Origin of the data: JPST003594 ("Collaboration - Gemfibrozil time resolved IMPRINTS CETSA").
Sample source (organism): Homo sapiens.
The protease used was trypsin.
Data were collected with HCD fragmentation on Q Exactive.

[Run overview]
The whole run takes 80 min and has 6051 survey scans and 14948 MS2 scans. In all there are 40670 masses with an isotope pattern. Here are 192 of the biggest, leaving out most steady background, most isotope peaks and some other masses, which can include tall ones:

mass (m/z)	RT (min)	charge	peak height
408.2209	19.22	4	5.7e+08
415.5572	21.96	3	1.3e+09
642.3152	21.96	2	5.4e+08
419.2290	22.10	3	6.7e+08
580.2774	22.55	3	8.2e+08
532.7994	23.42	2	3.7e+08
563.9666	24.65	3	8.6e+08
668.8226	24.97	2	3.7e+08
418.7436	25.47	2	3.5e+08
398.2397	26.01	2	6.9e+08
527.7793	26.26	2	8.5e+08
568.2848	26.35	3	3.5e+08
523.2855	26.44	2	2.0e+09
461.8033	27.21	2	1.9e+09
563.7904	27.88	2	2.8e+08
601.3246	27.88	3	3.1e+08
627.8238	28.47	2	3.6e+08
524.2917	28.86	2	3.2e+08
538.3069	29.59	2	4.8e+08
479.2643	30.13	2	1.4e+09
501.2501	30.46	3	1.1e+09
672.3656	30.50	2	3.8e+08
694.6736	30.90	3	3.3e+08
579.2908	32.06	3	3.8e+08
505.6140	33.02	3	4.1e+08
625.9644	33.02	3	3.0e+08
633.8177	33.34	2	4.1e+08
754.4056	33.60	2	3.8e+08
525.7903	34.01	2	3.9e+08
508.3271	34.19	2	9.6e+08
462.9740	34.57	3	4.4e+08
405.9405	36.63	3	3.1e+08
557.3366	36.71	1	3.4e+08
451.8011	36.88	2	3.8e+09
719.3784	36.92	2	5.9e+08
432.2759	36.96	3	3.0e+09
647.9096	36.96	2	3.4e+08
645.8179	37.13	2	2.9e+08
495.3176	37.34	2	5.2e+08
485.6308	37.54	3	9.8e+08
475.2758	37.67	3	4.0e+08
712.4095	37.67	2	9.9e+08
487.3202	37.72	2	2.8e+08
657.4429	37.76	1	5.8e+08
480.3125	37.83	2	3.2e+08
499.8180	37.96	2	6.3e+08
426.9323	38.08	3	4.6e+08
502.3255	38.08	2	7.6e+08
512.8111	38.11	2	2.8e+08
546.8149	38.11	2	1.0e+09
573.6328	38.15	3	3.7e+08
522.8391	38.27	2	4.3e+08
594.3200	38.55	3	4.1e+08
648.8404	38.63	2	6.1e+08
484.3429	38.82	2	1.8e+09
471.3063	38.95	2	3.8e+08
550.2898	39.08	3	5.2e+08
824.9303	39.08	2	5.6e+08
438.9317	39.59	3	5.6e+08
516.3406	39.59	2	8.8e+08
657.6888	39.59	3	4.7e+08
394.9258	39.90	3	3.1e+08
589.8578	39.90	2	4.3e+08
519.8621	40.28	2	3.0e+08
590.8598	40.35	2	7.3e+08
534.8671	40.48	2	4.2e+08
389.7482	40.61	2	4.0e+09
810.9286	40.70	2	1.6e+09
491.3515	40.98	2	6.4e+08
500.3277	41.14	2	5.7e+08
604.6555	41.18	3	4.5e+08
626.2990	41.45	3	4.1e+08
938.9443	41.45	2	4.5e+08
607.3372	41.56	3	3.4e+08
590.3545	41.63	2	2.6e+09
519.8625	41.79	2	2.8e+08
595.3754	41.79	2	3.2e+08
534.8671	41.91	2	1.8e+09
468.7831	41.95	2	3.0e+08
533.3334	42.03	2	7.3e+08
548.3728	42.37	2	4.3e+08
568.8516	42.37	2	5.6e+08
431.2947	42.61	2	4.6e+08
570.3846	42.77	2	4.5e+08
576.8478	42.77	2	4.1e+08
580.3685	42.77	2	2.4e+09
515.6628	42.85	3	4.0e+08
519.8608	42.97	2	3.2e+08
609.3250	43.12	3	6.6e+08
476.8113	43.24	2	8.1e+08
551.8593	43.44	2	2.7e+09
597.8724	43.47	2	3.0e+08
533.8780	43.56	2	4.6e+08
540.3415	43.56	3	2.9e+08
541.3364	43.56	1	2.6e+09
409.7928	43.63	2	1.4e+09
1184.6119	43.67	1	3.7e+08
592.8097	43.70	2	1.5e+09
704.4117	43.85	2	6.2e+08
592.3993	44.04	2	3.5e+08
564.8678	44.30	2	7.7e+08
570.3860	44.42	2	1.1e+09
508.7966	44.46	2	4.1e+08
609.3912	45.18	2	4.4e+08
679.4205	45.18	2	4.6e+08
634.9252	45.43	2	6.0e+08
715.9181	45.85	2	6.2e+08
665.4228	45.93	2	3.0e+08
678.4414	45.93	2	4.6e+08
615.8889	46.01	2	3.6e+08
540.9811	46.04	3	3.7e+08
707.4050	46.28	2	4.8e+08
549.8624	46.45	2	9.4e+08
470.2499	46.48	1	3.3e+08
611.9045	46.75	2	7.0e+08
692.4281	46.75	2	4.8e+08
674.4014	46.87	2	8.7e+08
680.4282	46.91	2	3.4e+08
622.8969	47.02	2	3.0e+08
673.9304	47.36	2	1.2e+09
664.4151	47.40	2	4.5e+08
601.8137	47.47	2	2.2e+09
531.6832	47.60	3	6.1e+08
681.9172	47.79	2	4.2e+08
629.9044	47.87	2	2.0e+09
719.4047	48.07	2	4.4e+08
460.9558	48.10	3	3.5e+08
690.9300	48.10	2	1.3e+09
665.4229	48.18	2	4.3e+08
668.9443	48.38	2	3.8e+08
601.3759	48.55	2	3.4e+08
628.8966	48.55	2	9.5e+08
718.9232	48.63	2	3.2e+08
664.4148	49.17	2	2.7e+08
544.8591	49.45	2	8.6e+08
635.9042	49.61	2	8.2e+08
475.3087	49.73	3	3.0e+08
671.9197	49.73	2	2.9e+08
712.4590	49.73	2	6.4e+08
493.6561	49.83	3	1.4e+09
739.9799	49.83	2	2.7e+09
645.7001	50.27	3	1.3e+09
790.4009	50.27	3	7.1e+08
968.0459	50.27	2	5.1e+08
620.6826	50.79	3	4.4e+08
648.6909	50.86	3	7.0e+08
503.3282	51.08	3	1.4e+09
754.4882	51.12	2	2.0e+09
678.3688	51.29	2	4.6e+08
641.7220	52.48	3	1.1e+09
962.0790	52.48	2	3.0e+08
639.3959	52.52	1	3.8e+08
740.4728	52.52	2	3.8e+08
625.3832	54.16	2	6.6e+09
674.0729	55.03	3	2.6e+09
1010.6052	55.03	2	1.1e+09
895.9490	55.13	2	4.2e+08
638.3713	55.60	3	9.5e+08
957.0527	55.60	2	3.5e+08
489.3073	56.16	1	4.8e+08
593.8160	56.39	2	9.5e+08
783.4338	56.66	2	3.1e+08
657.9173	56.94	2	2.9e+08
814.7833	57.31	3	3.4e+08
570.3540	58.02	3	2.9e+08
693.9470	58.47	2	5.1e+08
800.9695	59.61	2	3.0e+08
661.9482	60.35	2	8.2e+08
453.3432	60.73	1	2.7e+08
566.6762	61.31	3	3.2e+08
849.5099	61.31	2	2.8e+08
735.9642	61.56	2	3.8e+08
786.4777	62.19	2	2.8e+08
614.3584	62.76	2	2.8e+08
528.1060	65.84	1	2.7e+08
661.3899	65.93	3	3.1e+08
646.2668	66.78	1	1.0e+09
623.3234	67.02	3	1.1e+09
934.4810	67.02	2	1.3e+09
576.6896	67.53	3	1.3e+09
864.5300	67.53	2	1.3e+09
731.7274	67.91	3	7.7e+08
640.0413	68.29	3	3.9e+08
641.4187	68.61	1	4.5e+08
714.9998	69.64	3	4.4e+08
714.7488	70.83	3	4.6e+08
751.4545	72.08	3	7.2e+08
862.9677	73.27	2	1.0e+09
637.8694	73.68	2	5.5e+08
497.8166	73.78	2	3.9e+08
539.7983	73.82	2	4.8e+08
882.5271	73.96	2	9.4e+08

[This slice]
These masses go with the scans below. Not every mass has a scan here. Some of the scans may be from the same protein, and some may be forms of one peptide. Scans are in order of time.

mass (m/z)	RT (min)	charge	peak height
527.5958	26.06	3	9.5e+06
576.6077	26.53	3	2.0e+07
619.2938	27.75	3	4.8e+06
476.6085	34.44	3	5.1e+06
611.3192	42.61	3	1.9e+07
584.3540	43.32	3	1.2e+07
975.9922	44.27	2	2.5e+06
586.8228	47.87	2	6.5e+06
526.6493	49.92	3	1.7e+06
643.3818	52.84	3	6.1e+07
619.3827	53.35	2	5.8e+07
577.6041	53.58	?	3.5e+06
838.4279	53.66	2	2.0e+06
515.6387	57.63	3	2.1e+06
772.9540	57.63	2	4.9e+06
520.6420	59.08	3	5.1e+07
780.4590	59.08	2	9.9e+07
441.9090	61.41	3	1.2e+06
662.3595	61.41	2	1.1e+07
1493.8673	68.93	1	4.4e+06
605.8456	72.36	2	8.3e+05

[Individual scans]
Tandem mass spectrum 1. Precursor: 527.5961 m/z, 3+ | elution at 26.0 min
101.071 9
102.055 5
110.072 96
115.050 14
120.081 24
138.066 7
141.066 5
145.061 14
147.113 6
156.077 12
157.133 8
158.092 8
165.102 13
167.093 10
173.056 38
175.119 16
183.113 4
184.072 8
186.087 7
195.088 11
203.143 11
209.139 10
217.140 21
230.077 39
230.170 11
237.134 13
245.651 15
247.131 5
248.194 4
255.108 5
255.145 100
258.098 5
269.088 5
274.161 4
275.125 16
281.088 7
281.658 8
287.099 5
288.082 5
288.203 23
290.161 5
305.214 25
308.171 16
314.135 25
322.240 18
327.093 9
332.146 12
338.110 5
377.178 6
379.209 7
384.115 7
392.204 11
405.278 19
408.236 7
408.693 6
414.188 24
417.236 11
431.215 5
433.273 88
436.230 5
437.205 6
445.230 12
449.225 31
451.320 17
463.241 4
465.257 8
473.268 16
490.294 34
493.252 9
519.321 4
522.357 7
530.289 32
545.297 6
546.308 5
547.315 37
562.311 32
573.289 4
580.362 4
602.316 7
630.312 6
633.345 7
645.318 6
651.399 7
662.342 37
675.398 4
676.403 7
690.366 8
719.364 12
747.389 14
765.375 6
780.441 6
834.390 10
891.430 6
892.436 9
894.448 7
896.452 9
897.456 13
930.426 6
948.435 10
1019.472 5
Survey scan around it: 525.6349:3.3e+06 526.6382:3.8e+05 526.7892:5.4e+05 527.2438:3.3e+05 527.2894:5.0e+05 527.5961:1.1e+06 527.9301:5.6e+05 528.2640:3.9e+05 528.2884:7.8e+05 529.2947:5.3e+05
Match: (+304.21)-QGGDGDGGALGHHV (very strong)
Ion assignments: 255.145 = y2, 392.204 = y3, 449.225 = y4, 562.311 = y5, 281.658 = y5++, 633.345 = y6, 690.366 = y7, 747.389 = y8, 433.273 = b1, 490.294 = b2, 547.315 = b3, 662.342 = b4, 719.364 = b5, 834.390 = b6, 948.435 = b8, 1019.472 = b9, 237.134 = y2-H2O, 431.215 = y4-H2O, 473.268 = b2-NH3, 530.289 = b3-NH3, 645.318 = b4-NH3, 930.426 = b8-H2O, 405.278 = a1, 519.321 = a3, 115.050 = internal GG, 145.061 = internal GD-CO, 167.093 = internal GH-CO, 173.056 = internal GD, 186.087 = internal GGA, 195.088 = internal GH, 230.077 = internal GGD, 247.131 = internal HH-CO, 275.125 = internal HH, 287.099 = internal GGDG, 288.082 = internal DGD, 308.171 = internal LGH, 332.146 = internal GHH, 379.209 = internal ALGH, 445.230 = internal LGHH, 101.071 = Imm-Q, 110.072 = Imm-H, 305.214 = intact tag

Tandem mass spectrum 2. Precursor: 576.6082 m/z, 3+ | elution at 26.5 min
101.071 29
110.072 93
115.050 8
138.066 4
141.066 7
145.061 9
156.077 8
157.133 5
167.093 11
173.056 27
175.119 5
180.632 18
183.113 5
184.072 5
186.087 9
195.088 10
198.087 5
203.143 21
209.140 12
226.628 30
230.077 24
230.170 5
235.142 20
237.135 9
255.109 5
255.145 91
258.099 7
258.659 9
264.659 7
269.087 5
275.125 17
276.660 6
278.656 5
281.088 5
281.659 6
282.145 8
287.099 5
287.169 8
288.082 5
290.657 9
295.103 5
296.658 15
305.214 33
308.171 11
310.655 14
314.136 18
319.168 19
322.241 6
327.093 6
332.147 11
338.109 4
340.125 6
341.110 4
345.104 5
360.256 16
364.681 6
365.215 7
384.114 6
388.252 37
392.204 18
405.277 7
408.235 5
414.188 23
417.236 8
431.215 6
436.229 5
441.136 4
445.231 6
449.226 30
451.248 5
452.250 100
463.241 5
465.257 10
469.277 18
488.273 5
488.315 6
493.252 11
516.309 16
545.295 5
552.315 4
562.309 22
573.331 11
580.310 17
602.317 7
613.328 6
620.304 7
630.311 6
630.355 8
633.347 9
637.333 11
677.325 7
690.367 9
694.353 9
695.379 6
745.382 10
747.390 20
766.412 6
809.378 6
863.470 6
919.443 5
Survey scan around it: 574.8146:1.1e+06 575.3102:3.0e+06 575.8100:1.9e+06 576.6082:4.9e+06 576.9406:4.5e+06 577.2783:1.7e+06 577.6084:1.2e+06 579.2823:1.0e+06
Compared with scan 1, the neutral mass is about 147.04 Da heavier. Shared peaks include scan 1's y2, y3, y4, y5, y5++, y6, y7 and y8. Shifted by that mass: scan 1's b1 to 580.310 (b2 here), b2 to 637.333 (b3 here), b3 to 694.353 (b4 here), b4 to 809.378 (b5 here).
Match: (+304.21)-M(+15.99)QGGDGDGGALGHHV (very strong)
Ion assignments: 255.145 = y2, 392.204 = y3, 449.226 = y4, 562.309 = y5, 281.659 = y5++, 633.347 = y6, 690.367 = y7, 747.390 = y8, 919.443 = y10, 452.250 = b1, 580.310 = b2, 637.333 = b3, 694.353 = b4, 809.378 = b5, 237.135 = y2-H2O, 431.215 = y4-H2O, 516.309 = b2-CH4SO, 573.331 = b3-CH4SO, 620.304 = b3-NH3, 630.355 = b4-CH4SO, 677.325 = b4-NH3, 745.382 = b5-CH4SO, 552.315 = a2, 186.087 = internal GGA, 230.077 = internal GGD, 287.099 = internal GGDG, 288.082 = internal DGD, 308.171 = internal LGH, 332.147 = internal GHH, 345.104 = internal GDGD, 445.231 = internal LGHH, 101.071 = Imm-Q, 110.072 = Imm-H, 305.214 = intact tag

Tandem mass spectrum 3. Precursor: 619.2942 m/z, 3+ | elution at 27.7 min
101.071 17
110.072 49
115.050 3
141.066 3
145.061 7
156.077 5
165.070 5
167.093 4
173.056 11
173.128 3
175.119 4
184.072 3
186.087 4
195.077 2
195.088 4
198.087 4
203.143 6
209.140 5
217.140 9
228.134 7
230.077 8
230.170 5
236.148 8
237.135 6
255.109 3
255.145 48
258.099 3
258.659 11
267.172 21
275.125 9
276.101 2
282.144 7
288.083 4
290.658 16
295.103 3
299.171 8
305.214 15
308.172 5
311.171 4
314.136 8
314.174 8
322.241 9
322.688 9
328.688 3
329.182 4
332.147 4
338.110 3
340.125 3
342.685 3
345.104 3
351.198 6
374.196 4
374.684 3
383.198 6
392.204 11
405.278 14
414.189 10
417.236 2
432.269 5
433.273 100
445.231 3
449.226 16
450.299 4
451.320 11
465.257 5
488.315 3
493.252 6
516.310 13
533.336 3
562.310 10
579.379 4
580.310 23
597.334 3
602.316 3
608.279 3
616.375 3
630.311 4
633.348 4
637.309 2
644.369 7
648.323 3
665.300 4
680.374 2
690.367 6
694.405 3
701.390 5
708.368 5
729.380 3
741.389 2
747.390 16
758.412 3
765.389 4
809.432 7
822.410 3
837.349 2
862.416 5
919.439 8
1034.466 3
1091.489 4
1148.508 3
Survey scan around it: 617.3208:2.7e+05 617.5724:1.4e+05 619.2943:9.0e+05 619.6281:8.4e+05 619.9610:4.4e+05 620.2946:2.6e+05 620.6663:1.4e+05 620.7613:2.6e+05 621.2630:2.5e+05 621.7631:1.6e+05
Relative to scan 2, this peptide measures about 128.06 Da heavier. The peaks in common include scan 2's y2, y3, y4, y5, y6, y7, y8 and y10. Moved by the same mass: scan 2's b1 to 580.310 (b2 here), b2 to 708.368 (b3 here), b3 to 765.389 (b4 here), b4 to 822.410 (b5 here).
Match: (+304.21)-QM(+15.99)QGGDGDGGALGHHV (very strong)
Ion assignments: 255.145 = y2, 392.204 = y3, 449.226 = y4, 562.310 = y5, 633.348 = y6, 690.367 = y7, 747.390 = y8, 374.196 = y8++, 862.416 = y9, 919.439 = y10, 1034.466 = y11, 1091.489 = y12, 1148.508 = y13, 433.273 = b1, 580.310 = b2, 708.368 = b3, 765.389 = b4, 822.410 = b5, 237.135 = y2-H2O, 516.310 = b2-CH4SO, 644.369 = b3-CH4SO, 701.390 = b4-CH4SO, 758.412 = b5-CH4SO, 405.278 = a1, 680.374 = a3, 115.050 = internal GG, 145.061 = internal GD-CO, 167.093 = internal GH-CO, 173.056 = internal GD, 186.087 = internal QG, 195.088 = internal GH, 230.077 = internal GGD, 275.125 = internal HH, 276.101 = internal M(+15.99)Q, 288.083 = internal DGD, 299.171 = internal GGAL, 308.172 = internal LGH, 332.147 = internal GHH, 345.104 = internal GDGD, 445.231 = internal LGHH, 101.071 = Imm-Q, 110.072 = Imm-H, 305.214 = intact tag

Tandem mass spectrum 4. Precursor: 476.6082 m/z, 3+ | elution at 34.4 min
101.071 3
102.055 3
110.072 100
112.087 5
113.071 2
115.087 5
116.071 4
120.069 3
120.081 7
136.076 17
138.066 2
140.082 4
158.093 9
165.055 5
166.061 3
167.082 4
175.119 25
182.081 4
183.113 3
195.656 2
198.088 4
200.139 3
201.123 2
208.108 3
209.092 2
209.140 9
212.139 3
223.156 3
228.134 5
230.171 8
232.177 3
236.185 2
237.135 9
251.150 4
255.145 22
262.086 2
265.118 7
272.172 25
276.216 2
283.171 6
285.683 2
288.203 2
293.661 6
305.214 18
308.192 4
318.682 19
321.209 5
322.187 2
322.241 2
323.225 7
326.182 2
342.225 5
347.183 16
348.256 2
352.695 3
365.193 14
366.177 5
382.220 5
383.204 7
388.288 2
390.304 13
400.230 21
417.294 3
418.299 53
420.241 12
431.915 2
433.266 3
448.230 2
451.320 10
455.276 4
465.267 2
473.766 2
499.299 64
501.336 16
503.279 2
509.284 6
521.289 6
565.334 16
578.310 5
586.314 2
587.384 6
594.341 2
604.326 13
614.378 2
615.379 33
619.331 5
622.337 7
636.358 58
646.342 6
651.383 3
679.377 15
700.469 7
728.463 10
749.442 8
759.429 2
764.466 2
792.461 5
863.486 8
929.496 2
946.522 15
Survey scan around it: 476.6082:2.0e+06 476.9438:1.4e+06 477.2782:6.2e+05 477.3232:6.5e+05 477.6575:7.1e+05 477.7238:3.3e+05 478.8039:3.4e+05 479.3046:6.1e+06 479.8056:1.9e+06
Match: (+304.21)-LM(+15.99)NIHVQPR (very strong)
Ion assignments: 175.119 = y1, 272.172 = y2, 400.230 = y3, 499.299 = y4, 636.358 = y5, 318.682 = y5++, 749.442 = y6, 863.486 = y7, 418.299 = b1, 565.334 = b2, 679.377 = b3, 792.461 = b4, 465.267 = b5++, 158.093 = y1-NH3, 255.145 = y2-NH3, 382.220 = y3-H2O, 383.204 = y3-NH3, 619.331 = y5-NH3, 946.522 = y8-CH4SO, 501.336 = b2-CH4SO, 615.379 = b3-CH4SO, 728.463 = b4-CH4SO, 390.304 = a1, 651.383 = a3, 764.466 = a4, 455.276 = parent-CH4SO+++, 200.139 = internal NI-CO, 209.140 = internal HV-CO, 223.156 = internal IH-CO, 228.134 = internal NI, 237.135 = internal HV, 251.150 = internal IH, 262.086 = internal M(+15.99)N, 365.193 = internal NIH, 101.071 = Imm-Q, 110.072 = Imm-H, 112.087 = Imm-R-NH3, 305.214 = intact tag

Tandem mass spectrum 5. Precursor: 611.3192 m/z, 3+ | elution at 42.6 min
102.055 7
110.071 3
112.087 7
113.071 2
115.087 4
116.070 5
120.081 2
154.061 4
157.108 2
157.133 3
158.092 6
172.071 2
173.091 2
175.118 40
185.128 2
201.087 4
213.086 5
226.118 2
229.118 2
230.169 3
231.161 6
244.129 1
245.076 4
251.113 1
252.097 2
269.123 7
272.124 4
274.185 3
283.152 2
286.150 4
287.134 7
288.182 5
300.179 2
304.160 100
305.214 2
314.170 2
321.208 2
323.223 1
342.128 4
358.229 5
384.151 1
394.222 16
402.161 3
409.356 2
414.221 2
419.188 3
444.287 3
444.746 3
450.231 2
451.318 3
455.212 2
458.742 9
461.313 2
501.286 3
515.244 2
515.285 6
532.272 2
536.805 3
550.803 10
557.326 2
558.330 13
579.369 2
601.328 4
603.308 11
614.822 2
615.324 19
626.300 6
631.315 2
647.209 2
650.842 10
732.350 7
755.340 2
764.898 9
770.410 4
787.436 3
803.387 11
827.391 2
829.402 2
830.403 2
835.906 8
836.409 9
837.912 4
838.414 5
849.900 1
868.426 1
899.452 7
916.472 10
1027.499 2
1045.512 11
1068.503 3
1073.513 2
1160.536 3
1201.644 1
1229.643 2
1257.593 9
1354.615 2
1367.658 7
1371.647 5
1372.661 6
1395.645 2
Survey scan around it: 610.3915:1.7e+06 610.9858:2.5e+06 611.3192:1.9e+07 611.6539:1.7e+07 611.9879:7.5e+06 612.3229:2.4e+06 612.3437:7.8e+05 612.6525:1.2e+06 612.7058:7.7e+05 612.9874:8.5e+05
Match: (+304.21)-RNPDELAEALDER (very strong)
Ion assignments: 175.118 = y1, 304.160 = y2, 419.188 = y3, 532.272 = y4, 603.308 = y5, 732.350 = y6, 803.387 = y7, 1045.512 = y9, 1160.536 = y10, 1257.593 = y11, 1371.647 = y12, 461.313 = b1, 231.161 = b1++, 288.182 = b2++, 787.436 = b4, 394.222 = b4++, 916.472 = b5, 458.742 = b5++, 515.285 = b6++, 550.803 = b7++, 1229.643 = b8, 615.324 = b8++, 650.842 = b9++, 764.898 = b11++, 157.108 = y1-H2O, 158.092 = y1-NH3, 286.150 = y2-H2O, 287.134 = y2-NH3, 402.161 = y3-NH3, 515.244 = y4-NH3, 1027.499 = y9-H2O, 1354.615 = y12-NH3, 558.330 = b2-NH3, 770.410 = b4-NH3, 899.452 = b5-NH3, 450.231 = b5-NH3++, 1201.644 = a8, 157.133 = internal LA-CO, 173.091 = internal AE-CO, 185.128 = internal LA, 201.087 = internal AE, 213.086 = internal PD, 229.118 = internal LD, 245.076 = internal DE, 272.124 = internal AEA, 314.170 = internal ELA, 342.128 = internal PDE, 455.212 = internal PDEL, 102.055 = Imm-E, 112.087 = Imm-R-NH3, 305.214 = intact tag, 1372.661 = y12 isotope

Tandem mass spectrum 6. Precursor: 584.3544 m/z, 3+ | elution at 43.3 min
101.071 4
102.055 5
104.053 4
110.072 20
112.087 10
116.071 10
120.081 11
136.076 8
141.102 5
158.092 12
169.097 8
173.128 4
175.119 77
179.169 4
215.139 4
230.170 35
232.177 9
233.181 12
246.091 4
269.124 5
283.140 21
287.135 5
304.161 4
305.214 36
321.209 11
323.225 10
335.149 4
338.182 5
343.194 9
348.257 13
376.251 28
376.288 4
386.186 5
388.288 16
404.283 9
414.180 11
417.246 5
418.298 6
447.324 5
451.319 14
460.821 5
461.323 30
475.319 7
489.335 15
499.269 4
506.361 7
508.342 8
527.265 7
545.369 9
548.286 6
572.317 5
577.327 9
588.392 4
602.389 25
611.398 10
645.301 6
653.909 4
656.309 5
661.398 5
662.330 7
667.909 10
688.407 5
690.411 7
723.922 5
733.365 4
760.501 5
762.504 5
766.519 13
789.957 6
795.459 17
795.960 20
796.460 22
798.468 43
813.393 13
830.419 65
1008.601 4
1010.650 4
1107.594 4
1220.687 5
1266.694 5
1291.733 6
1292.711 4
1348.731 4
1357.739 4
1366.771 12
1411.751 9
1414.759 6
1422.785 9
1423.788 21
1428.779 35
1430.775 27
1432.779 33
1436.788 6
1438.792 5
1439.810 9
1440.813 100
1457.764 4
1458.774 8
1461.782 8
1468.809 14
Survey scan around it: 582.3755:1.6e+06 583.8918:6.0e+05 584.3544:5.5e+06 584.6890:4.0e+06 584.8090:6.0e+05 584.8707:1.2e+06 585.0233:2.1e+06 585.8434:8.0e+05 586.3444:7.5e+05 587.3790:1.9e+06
Match: (+304.21)-ALK(+304.21)PANMLER (very strong)
Ion assignments: 175.119 = y1, 304.161 = y2, 417.246 = y3, 548.286 = y4, 662.330 = y5, 733.365 = y6, 830.419 = y7, 688.407 = y9++, 376.251 = b1, 489.335 = b2, 461.323 = b3++, 545.369 = b5++, 602.389 = b6++, 667.909 = b7++, 158.092 = y1-NH3, 287.135 = y2-NH3, 645.301 = y5-NH3, 813.393 = y7-NH3, 348.257 = a1, 283.140 = internal PAN, 414.180 = internal PANM, 527.265 = internal PANML, 656.309 = internal PANMLE, 102.055 = Imm-E, 104.053 = Imm-M, 112.087 = Imm-R-NH3, 305.214 = intact tag

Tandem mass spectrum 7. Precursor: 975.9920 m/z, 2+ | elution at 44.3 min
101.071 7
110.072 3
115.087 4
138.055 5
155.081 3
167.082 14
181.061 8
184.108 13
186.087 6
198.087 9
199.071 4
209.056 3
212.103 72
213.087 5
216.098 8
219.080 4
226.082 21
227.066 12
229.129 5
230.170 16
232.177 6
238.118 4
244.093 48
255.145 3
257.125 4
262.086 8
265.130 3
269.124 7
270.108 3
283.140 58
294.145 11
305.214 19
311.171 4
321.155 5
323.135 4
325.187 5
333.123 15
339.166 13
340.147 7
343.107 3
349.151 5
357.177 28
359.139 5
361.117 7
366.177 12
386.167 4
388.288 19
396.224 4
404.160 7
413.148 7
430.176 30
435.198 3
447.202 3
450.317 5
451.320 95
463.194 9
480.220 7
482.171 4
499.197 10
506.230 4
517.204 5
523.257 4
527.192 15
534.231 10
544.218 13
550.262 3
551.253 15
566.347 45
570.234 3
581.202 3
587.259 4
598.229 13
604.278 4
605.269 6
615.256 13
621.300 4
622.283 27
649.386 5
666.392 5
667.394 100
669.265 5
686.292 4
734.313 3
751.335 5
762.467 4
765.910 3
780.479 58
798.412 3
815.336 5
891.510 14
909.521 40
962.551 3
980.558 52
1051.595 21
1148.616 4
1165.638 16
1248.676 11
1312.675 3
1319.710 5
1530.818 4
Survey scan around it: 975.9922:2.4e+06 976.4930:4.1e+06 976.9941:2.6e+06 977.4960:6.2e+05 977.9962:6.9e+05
Match: QDLPNAM(+15.99)NAAEITDK(+304.21) (very strong)
Ion assignments: 451.320 = y1, 566.347 = y2, 667.394 = y3, 780.479 = y4, 909.521 = y5, 980.558 = y6, 1051.595 = y7, 1165.638 = y8, 1312.675 = y9, 244.093 = b2, 357.177 = b3, 649.386 = y3-H2O, 762.467 = y4-H2O, 891.510 = y5-H2O, 962.551 = y6-H2O, 1148.616 = y8-NH3, 1248.676 = y9-CH4SO, 1319.710 = y10-CH4SO, 226.082 = b2-H2O, 227.066 = b2-NH3, 339.166 = b3-H2O, 340.147 = b3-NH3, 550.262 = b5-H2O, 621.300 = b6-H2O, 622.283 = b6-NH3, 101.071 = a1, 216.098 = a2, 184.108 = internal PN-CO, 186.087 = internal NA, 212.103 = internal PN, 219.080 = internal AM(+15.99), 257.125 = internal NAA, 262.086 = internal M(+15.99)N, 283.140 = internal PNA, 325.187 = internal LPN, 333.123 = internal NAM(+15.99), 386.167 = internal NAAE, 396.224 = internal LPNA, 404.160 = internal AM(+15.99)NA, 430.176 = internal PNAM(+15.99), 544.218 = internal PNAM(+15.99)N, 615.256 = internal PNAM(+15.99)NA, 305.214 = intact tag

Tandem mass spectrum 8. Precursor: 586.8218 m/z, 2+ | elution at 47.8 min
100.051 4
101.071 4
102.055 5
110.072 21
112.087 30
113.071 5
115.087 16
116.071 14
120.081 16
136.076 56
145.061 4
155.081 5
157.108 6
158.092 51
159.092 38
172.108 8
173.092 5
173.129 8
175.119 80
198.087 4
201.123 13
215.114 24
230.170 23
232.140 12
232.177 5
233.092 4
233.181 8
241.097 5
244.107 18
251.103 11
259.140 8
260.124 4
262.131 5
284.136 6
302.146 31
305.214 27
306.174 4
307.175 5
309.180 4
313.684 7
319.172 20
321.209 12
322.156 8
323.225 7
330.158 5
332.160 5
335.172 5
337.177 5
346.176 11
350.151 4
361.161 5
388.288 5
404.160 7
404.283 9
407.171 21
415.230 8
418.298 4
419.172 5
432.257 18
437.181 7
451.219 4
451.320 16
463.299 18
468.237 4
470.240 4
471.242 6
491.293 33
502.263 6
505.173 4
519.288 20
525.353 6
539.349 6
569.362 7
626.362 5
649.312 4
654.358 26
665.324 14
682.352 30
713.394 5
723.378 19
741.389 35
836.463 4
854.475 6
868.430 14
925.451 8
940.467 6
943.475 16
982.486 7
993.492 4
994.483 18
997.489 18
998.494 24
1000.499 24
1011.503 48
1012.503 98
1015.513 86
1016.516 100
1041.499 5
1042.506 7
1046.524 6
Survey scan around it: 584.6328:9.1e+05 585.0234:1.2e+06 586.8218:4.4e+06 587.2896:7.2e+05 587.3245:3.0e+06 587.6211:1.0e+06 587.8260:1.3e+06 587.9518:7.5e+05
Match: (+304.21)-WYSLSGR (very strong)
Ion assignments: 175.119 = y1, 232.140 = y2, 319.172 = y3, 432.257 = y4, 519.288 = y5, 682.352 = y6, 491.293 = b1, 654.358 = b2, 741.389 = b3, 854.475 = b4, 157.108 = y1-H2O, 158.092 = y1-NH3, 215.114 = y2-NH3, 302.146 = y3-NH3, 415.230 = y4-NH3, 502.263 = y5-NH3, 665.324 = y6-NH3, 723.378 = b3-H2O, 836.463 = b4-H2O, 463.299 = a1, 626.362 = a2, 713.394 = a3, 451.219 = internal YSLS, 112.087 = Imm-R-NH3, 136.076 = Imm-Y, 159.092 = Imm-W, 305.214 = intact tag

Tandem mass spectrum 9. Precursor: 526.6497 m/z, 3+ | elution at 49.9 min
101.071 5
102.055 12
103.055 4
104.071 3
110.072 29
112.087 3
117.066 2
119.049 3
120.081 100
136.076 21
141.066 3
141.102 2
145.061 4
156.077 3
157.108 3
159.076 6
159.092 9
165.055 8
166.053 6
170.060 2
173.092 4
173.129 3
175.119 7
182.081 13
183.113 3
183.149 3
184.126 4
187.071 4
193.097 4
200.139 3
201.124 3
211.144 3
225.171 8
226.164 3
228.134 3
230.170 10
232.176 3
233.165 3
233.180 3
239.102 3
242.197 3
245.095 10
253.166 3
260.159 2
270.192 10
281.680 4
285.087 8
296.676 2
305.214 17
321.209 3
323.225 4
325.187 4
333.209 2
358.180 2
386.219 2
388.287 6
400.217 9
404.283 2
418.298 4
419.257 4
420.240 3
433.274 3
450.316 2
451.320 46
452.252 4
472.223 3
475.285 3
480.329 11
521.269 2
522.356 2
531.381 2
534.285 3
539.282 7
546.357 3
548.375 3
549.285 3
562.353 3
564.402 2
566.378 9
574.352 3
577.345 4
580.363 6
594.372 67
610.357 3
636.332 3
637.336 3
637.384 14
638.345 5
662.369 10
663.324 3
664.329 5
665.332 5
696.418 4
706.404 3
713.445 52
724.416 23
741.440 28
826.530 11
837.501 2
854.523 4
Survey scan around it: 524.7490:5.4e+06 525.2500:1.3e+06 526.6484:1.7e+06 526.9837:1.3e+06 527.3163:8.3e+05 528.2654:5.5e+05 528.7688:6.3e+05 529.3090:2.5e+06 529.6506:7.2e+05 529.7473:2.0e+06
Match: RLPLNFLSGEK(+304.21) (very strong)
Ion assignments: 451.320 = y1, 226.164 = y1++, 580.363 = y2, 637.384 = y3, 724.416 = y4, 837.501 = y5, 419.257 = y5++, 270.192 = b2, 184.126 = b3++, 480.329 = b4, 594.372 = b5, 741.440 = b6, 854.523 = b7, 562.353 = y2-H2O, 281.680 = y2-H2O++, 706.404 = y4-H2O, 253.166 = b2-NH3, 175.119 = b3-H2O++, 577.345 = b5-NH3, 242.197 = a2, 566.378 = a5, 713.445 = a6, 826.530 = a7, 117.066 = internal SG-CO, 145.061 = internal SG, 159.076 = internal GE-CO, 173.129 = internal LS-CO, 183.113 = internal LS-H2O, 183.149 = internal LP-CO, 187.071 = internal GE, 200.139 = internal LN-CO, 201.124 = internal LS, 211.144 = internal LP, 228.134 = internal LN, 325.187 = internal PLN, 102.055 = Imm-E, 112.087 = Imm-R-NH3, 120.081 = Imm-F, 305.214 = intact tag

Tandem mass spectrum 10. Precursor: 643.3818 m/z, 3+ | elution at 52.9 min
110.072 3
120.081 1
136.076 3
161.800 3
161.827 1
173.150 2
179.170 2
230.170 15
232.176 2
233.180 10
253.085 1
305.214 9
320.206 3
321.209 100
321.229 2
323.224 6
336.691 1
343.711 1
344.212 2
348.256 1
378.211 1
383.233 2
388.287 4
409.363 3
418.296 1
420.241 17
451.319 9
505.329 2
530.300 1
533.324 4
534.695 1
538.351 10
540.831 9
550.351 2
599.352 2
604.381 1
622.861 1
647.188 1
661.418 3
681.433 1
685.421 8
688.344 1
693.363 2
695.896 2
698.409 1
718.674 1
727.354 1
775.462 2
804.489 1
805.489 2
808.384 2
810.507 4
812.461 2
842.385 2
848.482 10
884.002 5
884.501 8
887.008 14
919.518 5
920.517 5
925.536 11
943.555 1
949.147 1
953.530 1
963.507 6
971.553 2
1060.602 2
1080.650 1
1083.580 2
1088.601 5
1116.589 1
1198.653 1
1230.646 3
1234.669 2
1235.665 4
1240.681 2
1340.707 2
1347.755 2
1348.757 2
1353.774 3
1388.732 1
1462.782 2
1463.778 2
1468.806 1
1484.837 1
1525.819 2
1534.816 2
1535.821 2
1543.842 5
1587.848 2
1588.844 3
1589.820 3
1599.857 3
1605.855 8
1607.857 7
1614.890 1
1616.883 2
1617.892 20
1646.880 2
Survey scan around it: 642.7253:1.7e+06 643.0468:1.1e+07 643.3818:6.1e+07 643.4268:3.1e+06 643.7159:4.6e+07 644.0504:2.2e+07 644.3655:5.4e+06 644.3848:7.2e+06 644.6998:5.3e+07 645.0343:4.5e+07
Match: (+304.21)-DLK(+304.21)DYFSK(+304.21) (very strong)
Ion assignments: 451.319 = y1, 538.351 = y2, 685.421 = y3, 848.482 = y4, 963.507 = y5, 698.409 = y6++, 420.241 = b1, 533.324 = b2, 1080.650 = b4, 540.831 = b4++, 695.896 = b6++, 505.329 = a2, 120.081 = Imm-F, 136.076 = Imm-Y, 305.214 = intact tag

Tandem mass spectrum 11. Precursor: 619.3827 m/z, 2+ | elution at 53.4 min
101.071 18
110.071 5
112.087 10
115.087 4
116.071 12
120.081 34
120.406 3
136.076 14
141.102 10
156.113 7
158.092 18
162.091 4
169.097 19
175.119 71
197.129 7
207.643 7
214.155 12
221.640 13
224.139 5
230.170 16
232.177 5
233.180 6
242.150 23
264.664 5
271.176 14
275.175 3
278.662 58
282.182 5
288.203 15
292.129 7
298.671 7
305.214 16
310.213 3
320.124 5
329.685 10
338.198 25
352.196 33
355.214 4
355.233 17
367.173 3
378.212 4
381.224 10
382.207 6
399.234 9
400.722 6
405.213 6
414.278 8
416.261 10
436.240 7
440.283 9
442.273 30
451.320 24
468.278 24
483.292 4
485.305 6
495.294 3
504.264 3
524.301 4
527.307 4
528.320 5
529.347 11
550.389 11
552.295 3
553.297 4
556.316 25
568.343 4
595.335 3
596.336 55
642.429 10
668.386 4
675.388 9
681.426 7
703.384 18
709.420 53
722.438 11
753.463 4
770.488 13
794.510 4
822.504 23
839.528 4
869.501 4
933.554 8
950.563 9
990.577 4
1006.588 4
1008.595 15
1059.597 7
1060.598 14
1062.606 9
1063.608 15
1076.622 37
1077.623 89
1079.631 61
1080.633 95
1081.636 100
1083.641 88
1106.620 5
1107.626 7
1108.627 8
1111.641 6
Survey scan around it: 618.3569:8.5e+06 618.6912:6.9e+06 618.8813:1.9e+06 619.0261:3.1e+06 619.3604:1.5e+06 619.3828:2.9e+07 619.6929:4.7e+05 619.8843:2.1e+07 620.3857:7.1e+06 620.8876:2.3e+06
Match: (+304.21)-YQLLQLR (very strong)
Ion assignments: 175.119 = y1, 288.203 = y2, 416.261 = y3, 529.347 = y4, 642.429 = y5, 770.488 = y6, 468.278 = b1, 596.336 = b2, 709.420 = b3, 822.504 = b4, 950.563 = b5, 158.092 = y1-NH3, 271.176 = y2-NH3, 399.234 = y3-NH3, 753.463 = y6-NH3, 440.283 = a1, 568.343 = a2, 681.426 = a3, 794.510 = a4, 355.233 = internal QLL, 483.292 = internal QLLQ, 101.071 = Imm-Q, 112.087 = Imm-R-NH3, 136.076 = Imm-Y, 305.214 = intact tag

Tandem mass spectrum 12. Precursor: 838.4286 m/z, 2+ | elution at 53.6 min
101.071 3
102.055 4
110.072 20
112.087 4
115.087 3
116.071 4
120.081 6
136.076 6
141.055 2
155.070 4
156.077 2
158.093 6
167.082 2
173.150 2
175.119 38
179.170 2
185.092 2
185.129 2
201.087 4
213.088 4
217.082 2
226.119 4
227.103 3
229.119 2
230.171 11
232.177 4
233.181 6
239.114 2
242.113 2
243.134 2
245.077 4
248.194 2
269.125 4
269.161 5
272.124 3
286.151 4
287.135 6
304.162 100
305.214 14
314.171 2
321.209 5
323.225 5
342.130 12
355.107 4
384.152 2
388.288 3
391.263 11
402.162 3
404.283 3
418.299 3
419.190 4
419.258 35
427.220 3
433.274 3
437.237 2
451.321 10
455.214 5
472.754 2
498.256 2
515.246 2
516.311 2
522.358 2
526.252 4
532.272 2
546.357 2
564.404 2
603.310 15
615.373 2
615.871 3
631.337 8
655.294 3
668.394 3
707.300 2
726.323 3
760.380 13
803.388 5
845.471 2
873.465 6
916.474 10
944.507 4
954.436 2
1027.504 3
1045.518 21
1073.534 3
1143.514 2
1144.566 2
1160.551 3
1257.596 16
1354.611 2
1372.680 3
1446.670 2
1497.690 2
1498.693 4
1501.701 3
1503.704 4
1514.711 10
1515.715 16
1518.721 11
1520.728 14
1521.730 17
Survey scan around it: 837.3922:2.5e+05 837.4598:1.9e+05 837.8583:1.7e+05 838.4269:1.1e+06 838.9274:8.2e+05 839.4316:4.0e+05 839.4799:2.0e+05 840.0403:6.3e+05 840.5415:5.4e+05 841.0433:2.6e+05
Against scan 5, the neutral mass is about 156.09 Da lighter. Shared peaks include that scan's y2, y3, y4, y5, y7, y9, y10 and y11. Moved by the same mass: that scan's b4 to 631.337 (b3 here), b5 to 760.380 (b4 here).
Match: (+304.21)-NPDELAEALDER (very strong)
Ion assignments: 175.119 = y1, 304.162 = y2, 419.190 = y3, 532.272 = y4, 603.310 = y5, 803.388 = y7, 916.474 = y8, 1045.518 = y9, 1160.551 = y10, 1257.596 = y11, 419.258 = b1, 516.311 = b2, 631.337 = b3, 760.380 = b4, 873.465 = b5, 944.507 = b6, 158.093 = y1-NH3, 286.151 = y2-H2O, 287.135 = y2-NH3, 402.162 = y3-NH3, 515.246 = y4-NH3, 1027.504 = y9-H2O, 1143.514 = y10-NH3, 391.263 = a1, 845.471 = a5, 185.092 = internal PD-CO, 185.129 = internal LA, 201.087 = internal AE, 213.088 = internal PD, 217.082 = internal DE-CO, 229.119 = internal LD, 243.134 = internal EL, 245.077 = internal DE, 272.124 = internal AEA, 314.171 = internal ELA, 342.130 = internal PDE, 455.214 = internal PDEL, 526.252 = internal PDELA, 655.294 = internal PDELAE, 102.055 = Imm-E, 112.087 = Imm-R-NH3, 305.214 = intact tag

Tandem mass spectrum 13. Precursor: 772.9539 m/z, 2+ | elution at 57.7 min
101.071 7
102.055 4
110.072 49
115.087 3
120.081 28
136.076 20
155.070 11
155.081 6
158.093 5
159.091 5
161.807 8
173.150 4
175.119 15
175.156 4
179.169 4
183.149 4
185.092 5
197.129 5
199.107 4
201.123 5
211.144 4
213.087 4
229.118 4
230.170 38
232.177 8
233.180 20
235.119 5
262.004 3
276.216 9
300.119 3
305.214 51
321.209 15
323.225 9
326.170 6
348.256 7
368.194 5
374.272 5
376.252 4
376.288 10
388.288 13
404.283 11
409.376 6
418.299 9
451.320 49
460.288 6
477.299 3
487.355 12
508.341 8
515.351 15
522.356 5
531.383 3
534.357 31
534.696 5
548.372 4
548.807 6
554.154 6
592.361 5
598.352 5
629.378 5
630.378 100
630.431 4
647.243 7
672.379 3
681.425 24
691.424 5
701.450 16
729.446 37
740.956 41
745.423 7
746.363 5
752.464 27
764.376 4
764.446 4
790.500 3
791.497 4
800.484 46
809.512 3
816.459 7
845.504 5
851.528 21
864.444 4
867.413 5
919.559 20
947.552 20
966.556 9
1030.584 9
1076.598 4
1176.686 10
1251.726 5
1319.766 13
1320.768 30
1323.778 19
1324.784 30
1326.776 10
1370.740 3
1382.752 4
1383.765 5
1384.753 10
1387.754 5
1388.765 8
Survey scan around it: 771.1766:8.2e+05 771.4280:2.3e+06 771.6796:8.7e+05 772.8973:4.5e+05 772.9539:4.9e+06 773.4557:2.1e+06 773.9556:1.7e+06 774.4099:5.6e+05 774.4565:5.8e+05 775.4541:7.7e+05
Match: (+304.21)-PLDVAFM(+15.99)K(+304.21) (very strong)
Ion assignments: 451.320 = y1, 598.352 = y2, 745.423 = y3, 816.459 = y4, 515.351 = b2, 630.378 = b3, 729.446 = b4, 800.484 = b5, 947.552 = b6, 534.357 = y2-CH4SO, 681.425 = y3-CH4SO, 752.464 = y4-CH4SO, 851.528 = y5-CH4SO, 966.556 = y6-CH4SO, 1030.584 = b7-CH4SO, 374.272 = a1, 487.355 = a2, 701.450 = a4, 919.559 = a6, 740.956 = parent-CH4SO++, 764.446 = parent-NH3++, 120.081 = Imm-F, 305.214 = intact tag

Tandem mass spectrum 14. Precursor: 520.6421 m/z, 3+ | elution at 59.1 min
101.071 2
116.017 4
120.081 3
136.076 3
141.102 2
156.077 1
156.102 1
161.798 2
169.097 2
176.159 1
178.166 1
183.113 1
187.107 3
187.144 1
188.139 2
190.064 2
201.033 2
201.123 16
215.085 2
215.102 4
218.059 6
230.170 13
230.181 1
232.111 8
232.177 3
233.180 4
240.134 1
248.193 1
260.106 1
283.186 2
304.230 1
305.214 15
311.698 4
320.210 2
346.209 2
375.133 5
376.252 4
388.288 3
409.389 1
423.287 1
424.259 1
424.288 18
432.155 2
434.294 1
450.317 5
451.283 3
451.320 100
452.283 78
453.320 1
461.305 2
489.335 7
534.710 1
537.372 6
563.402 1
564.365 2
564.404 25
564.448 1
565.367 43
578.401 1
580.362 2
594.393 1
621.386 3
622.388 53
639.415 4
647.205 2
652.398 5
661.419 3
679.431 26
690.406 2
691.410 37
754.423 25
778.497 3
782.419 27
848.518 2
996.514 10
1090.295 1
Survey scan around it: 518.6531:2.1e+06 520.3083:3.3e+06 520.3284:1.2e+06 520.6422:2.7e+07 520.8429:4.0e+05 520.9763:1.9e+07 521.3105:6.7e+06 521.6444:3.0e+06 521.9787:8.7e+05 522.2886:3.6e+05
Match: (+304.21)-FLGC(+57.02)VDIK(+304.21) (very strong)
Ion assignments: 451.320 = y1, 564.404 = y2, 679.431 = y3, 778.497 = y4, 452.283 = b1, 565.367 = b2, 622.388 = b3, 782.419 = b4, 996.514 = b6, 434.294 = y1-NH3, 661.419 = y3-H2O, 424.288 = a1, 537.372 = a2, 594.393 = a3, 754.423 = a4, 187.107 = internal VD-CO, 190.064 = internal GC(+57.02)-CO, 215.102 = internal VD, 218.059 = internal GC(+57.02), 232.111 = internal C(+57.02)V-CO, 260.106 = internal C(+57.02)V, 375.133 = internal C(+57.02)VD, 432.155 = internal GC(+57.02)VD, 120.081 = Imm-F, 305.214 = intact tag

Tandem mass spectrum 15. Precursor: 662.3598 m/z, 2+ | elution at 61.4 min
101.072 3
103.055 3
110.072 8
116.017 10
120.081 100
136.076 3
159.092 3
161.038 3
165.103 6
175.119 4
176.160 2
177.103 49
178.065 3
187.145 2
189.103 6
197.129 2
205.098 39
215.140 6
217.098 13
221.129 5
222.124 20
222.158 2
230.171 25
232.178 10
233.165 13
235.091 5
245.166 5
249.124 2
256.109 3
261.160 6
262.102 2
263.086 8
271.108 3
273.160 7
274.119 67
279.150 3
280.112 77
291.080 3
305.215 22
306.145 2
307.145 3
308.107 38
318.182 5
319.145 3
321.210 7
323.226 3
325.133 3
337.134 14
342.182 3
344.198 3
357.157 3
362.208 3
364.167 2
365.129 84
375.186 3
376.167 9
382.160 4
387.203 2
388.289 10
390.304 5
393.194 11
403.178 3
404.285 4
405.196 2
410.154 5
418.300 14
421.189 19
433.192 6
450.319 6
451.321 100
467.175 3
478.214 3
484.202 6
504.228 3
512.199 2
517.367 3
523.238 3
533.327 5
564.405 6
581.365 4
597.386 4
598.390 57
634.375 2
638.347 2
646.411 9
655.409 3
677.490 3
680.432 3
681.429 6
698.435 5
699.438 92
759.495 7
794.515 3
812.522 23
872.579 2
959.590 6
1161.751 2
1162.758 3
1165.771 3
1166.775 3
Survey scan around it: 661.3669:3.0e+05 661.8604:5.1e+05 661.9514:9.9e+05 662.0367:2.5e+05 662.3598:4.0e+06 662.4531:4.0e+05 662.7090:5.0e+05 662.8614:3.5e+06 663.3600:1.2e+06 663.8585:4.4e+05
Match: GFC(+57.02)FITFK(+304.21) (very strong)
Ion assignments: 451.321 = y1, 598.390 = y2, 699.438 = y3, 812.522 = y4, 959.590 = y5, 205.098 = b2, 365.129 = b3, 512.199 = b4, 581.365 = y2-NH3, 681.429 = y3-H2O, 794.515 = y4-H2O, 177.103 = a2, 337.134 = a3, 484.202 = a4, 187.145 = internal IT-CO, 197.129 = internal IT-H2O, 215.140 = internal IT, 221.129 = internal TF-CO, 233.165 = internal FI-CO, 249.124 = internal TF, 261.160 = internal FI, 280.112 = internal FC(+57.02)-CO, 308.107 = internal FC(+57.02), 344.198 = internal FIT-H2O, 362.208 = internal FIT, 421.189 = internal C(+57.02)FI, 120.081 = Imm-F, 305.215 = intact tag

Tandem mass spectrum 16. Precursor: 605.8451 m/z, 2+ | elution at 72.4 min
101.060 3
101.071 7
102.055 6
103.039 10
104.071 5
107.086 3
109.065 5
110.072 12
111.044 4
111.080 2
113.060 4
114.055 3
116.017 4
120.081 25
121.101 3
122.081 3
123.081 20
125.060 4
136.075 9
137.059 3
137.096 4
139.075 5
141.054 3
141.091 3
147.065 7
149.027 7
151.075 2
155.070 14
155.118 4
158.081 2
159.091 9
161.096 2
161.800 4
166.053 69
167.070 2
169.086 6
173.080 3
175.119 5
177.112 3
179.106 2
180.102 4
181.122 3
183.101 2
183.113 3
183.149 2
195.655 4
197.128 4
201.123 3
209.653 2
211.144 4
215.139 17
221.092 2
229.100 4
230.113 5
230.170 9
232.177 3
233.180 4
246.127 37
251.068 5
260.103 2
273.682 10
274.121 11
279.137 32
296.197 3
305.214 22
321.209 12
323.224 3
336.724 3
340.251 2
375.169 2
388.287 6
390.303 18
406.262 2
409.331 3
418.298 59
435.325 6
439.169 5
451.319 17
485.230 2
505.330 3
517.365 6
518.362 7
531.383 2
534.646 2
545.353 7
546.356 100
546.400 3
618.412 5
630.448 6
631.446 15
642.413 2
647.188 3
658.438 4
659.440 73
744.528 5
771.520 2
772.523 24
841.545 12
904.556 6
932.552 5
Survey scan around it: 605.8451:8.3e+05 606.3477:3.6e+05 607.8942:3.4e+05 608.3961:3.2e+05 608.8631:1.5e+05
Match: (+304.21)-IQLLC(+57.02)LM(+15.99) (very strong)
Ion assignments: 166.053 = y1, 279.137 = y2, 439.169 = y3, 418.298 = b1, 546.356 = b2, 659.440 = b3, 772.523 = b4, 932.552 = b5, 102.055 = y1-CH4SO, 215.139 = y2-CH4SO, 375.169 = y3-CH4SO, 642.413 = b3-NH3, 390.303 = a1, 518.362 = a2, 631.446 = a3, 744.528 = a4, 904.556 = a5, 246.127 = internal LC(+57.02)-CO, 274.121 = internal LC(+57.02), 101.071 = Imm-Q, 305.214 = intact tag

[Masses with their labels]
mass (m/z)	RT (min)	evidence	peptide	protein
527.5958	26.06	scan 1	(+304.21)-QGGDGDGGALGHHV	SEPTIN2
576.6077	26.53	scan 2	(+304.21)-M(+15.99)QGGDGDGGALGHHV	SEPTIN2
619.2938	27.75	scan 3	(+304.21)-QM(+15.99)QGGDGDGGALGHHV	SEPTIN2
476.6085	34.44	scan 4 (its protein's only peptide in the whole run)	(+304.21)-LM(+15.99)NIHVQPR	PFKFB2 (or a close relative) (rests on one peptide)
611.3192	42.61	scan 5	(+304.21)-RNPDELAEALDER	GIPC1
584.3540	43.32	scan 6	(+304.21)-ALK(+304.21)PANMLER	NAA15
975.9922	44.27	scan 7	QDLPNAM(+15.99)NAAEITDK(+304.21)	ARF1 (or a close relative)
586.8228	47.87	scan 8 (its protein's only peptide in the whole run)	(+304.21)-WYSLSGR	TOLLIP (rests on one peptide)
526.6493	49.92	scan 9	RLPLNFLSGEK(+304.21)	NAA15
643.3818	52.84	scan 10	(+304.21)-DLK(+304.21)DYFSK(+304.21)	HNRNPD
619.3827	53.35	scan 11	(+304.21)-YQLLQLR	NAA15 (or a close relative)
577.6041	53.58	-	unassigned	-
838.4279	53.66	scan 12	(+304.21)-NPDELAEALDER	GIPC1
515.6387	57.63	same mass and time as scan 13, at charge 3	(+304.21)-PLDVAFM(+15.99)K(+304.21)	SEPTIN2
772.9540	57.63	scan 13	(+304.21)-PLDVAFM(+15.99)K(+304.21)	SEPTIN2
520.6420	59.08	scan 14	(+304.21)-FLGC(+57.02)VDIK(+304.21)	PSMD13
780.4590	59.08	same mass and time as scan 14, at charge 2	(+304.21)-FLGC(+57.02)VDIK(+304.21)	PSMD13
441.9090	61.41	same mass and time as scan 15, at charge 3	GFC(+57.02)FITFK(+304.21)	HNRNPD
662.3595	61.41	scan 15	GFC(+57.02)FITFK(+304.21)	HNRNPD
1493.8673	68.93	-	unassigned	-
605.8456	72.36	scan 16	(+304.21)-IQLLC(+57.02)LM(+15.99)	PSMD13

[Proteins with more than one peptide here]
- Scans 1, 2, 3 and 13: 4 peptides of Septin-2 (SEPTIN2, Q15019). These scans cover residues 162-169 and 346-361 of its 361 residues.
- Scans 5 and 12: 2 peptides of PDZ domain-containing protein GIPC1 (GIPC1, O14908). These scans cover residues 295-307 of its 333 residues.
- Scans 6, 9 and 11: 3 peptides of N-alpha-acetyltransferase 15, NatA auxiliary subunit (NAA15, Q9BXJ9). These scans cover residues 138-144, 267-276 and 295-305 of its 866 residues. 1 of the peptides could also come from a close relative.
- Scans 10 and 15: 2 peptides of Heterogeneous nuclear ribonucleoprotein D0 (HNRNPD, Q14103). These scans cover residues 112-119 and 224-231 of its 355 residues.
- Scans 14 and 16: 2 peptides of 26S proteasome non-ATPase regulatory subunit 13 (PSMD13, Q9UNM6). These scans cover residues 179-186 and 272-278 of its 376 residues.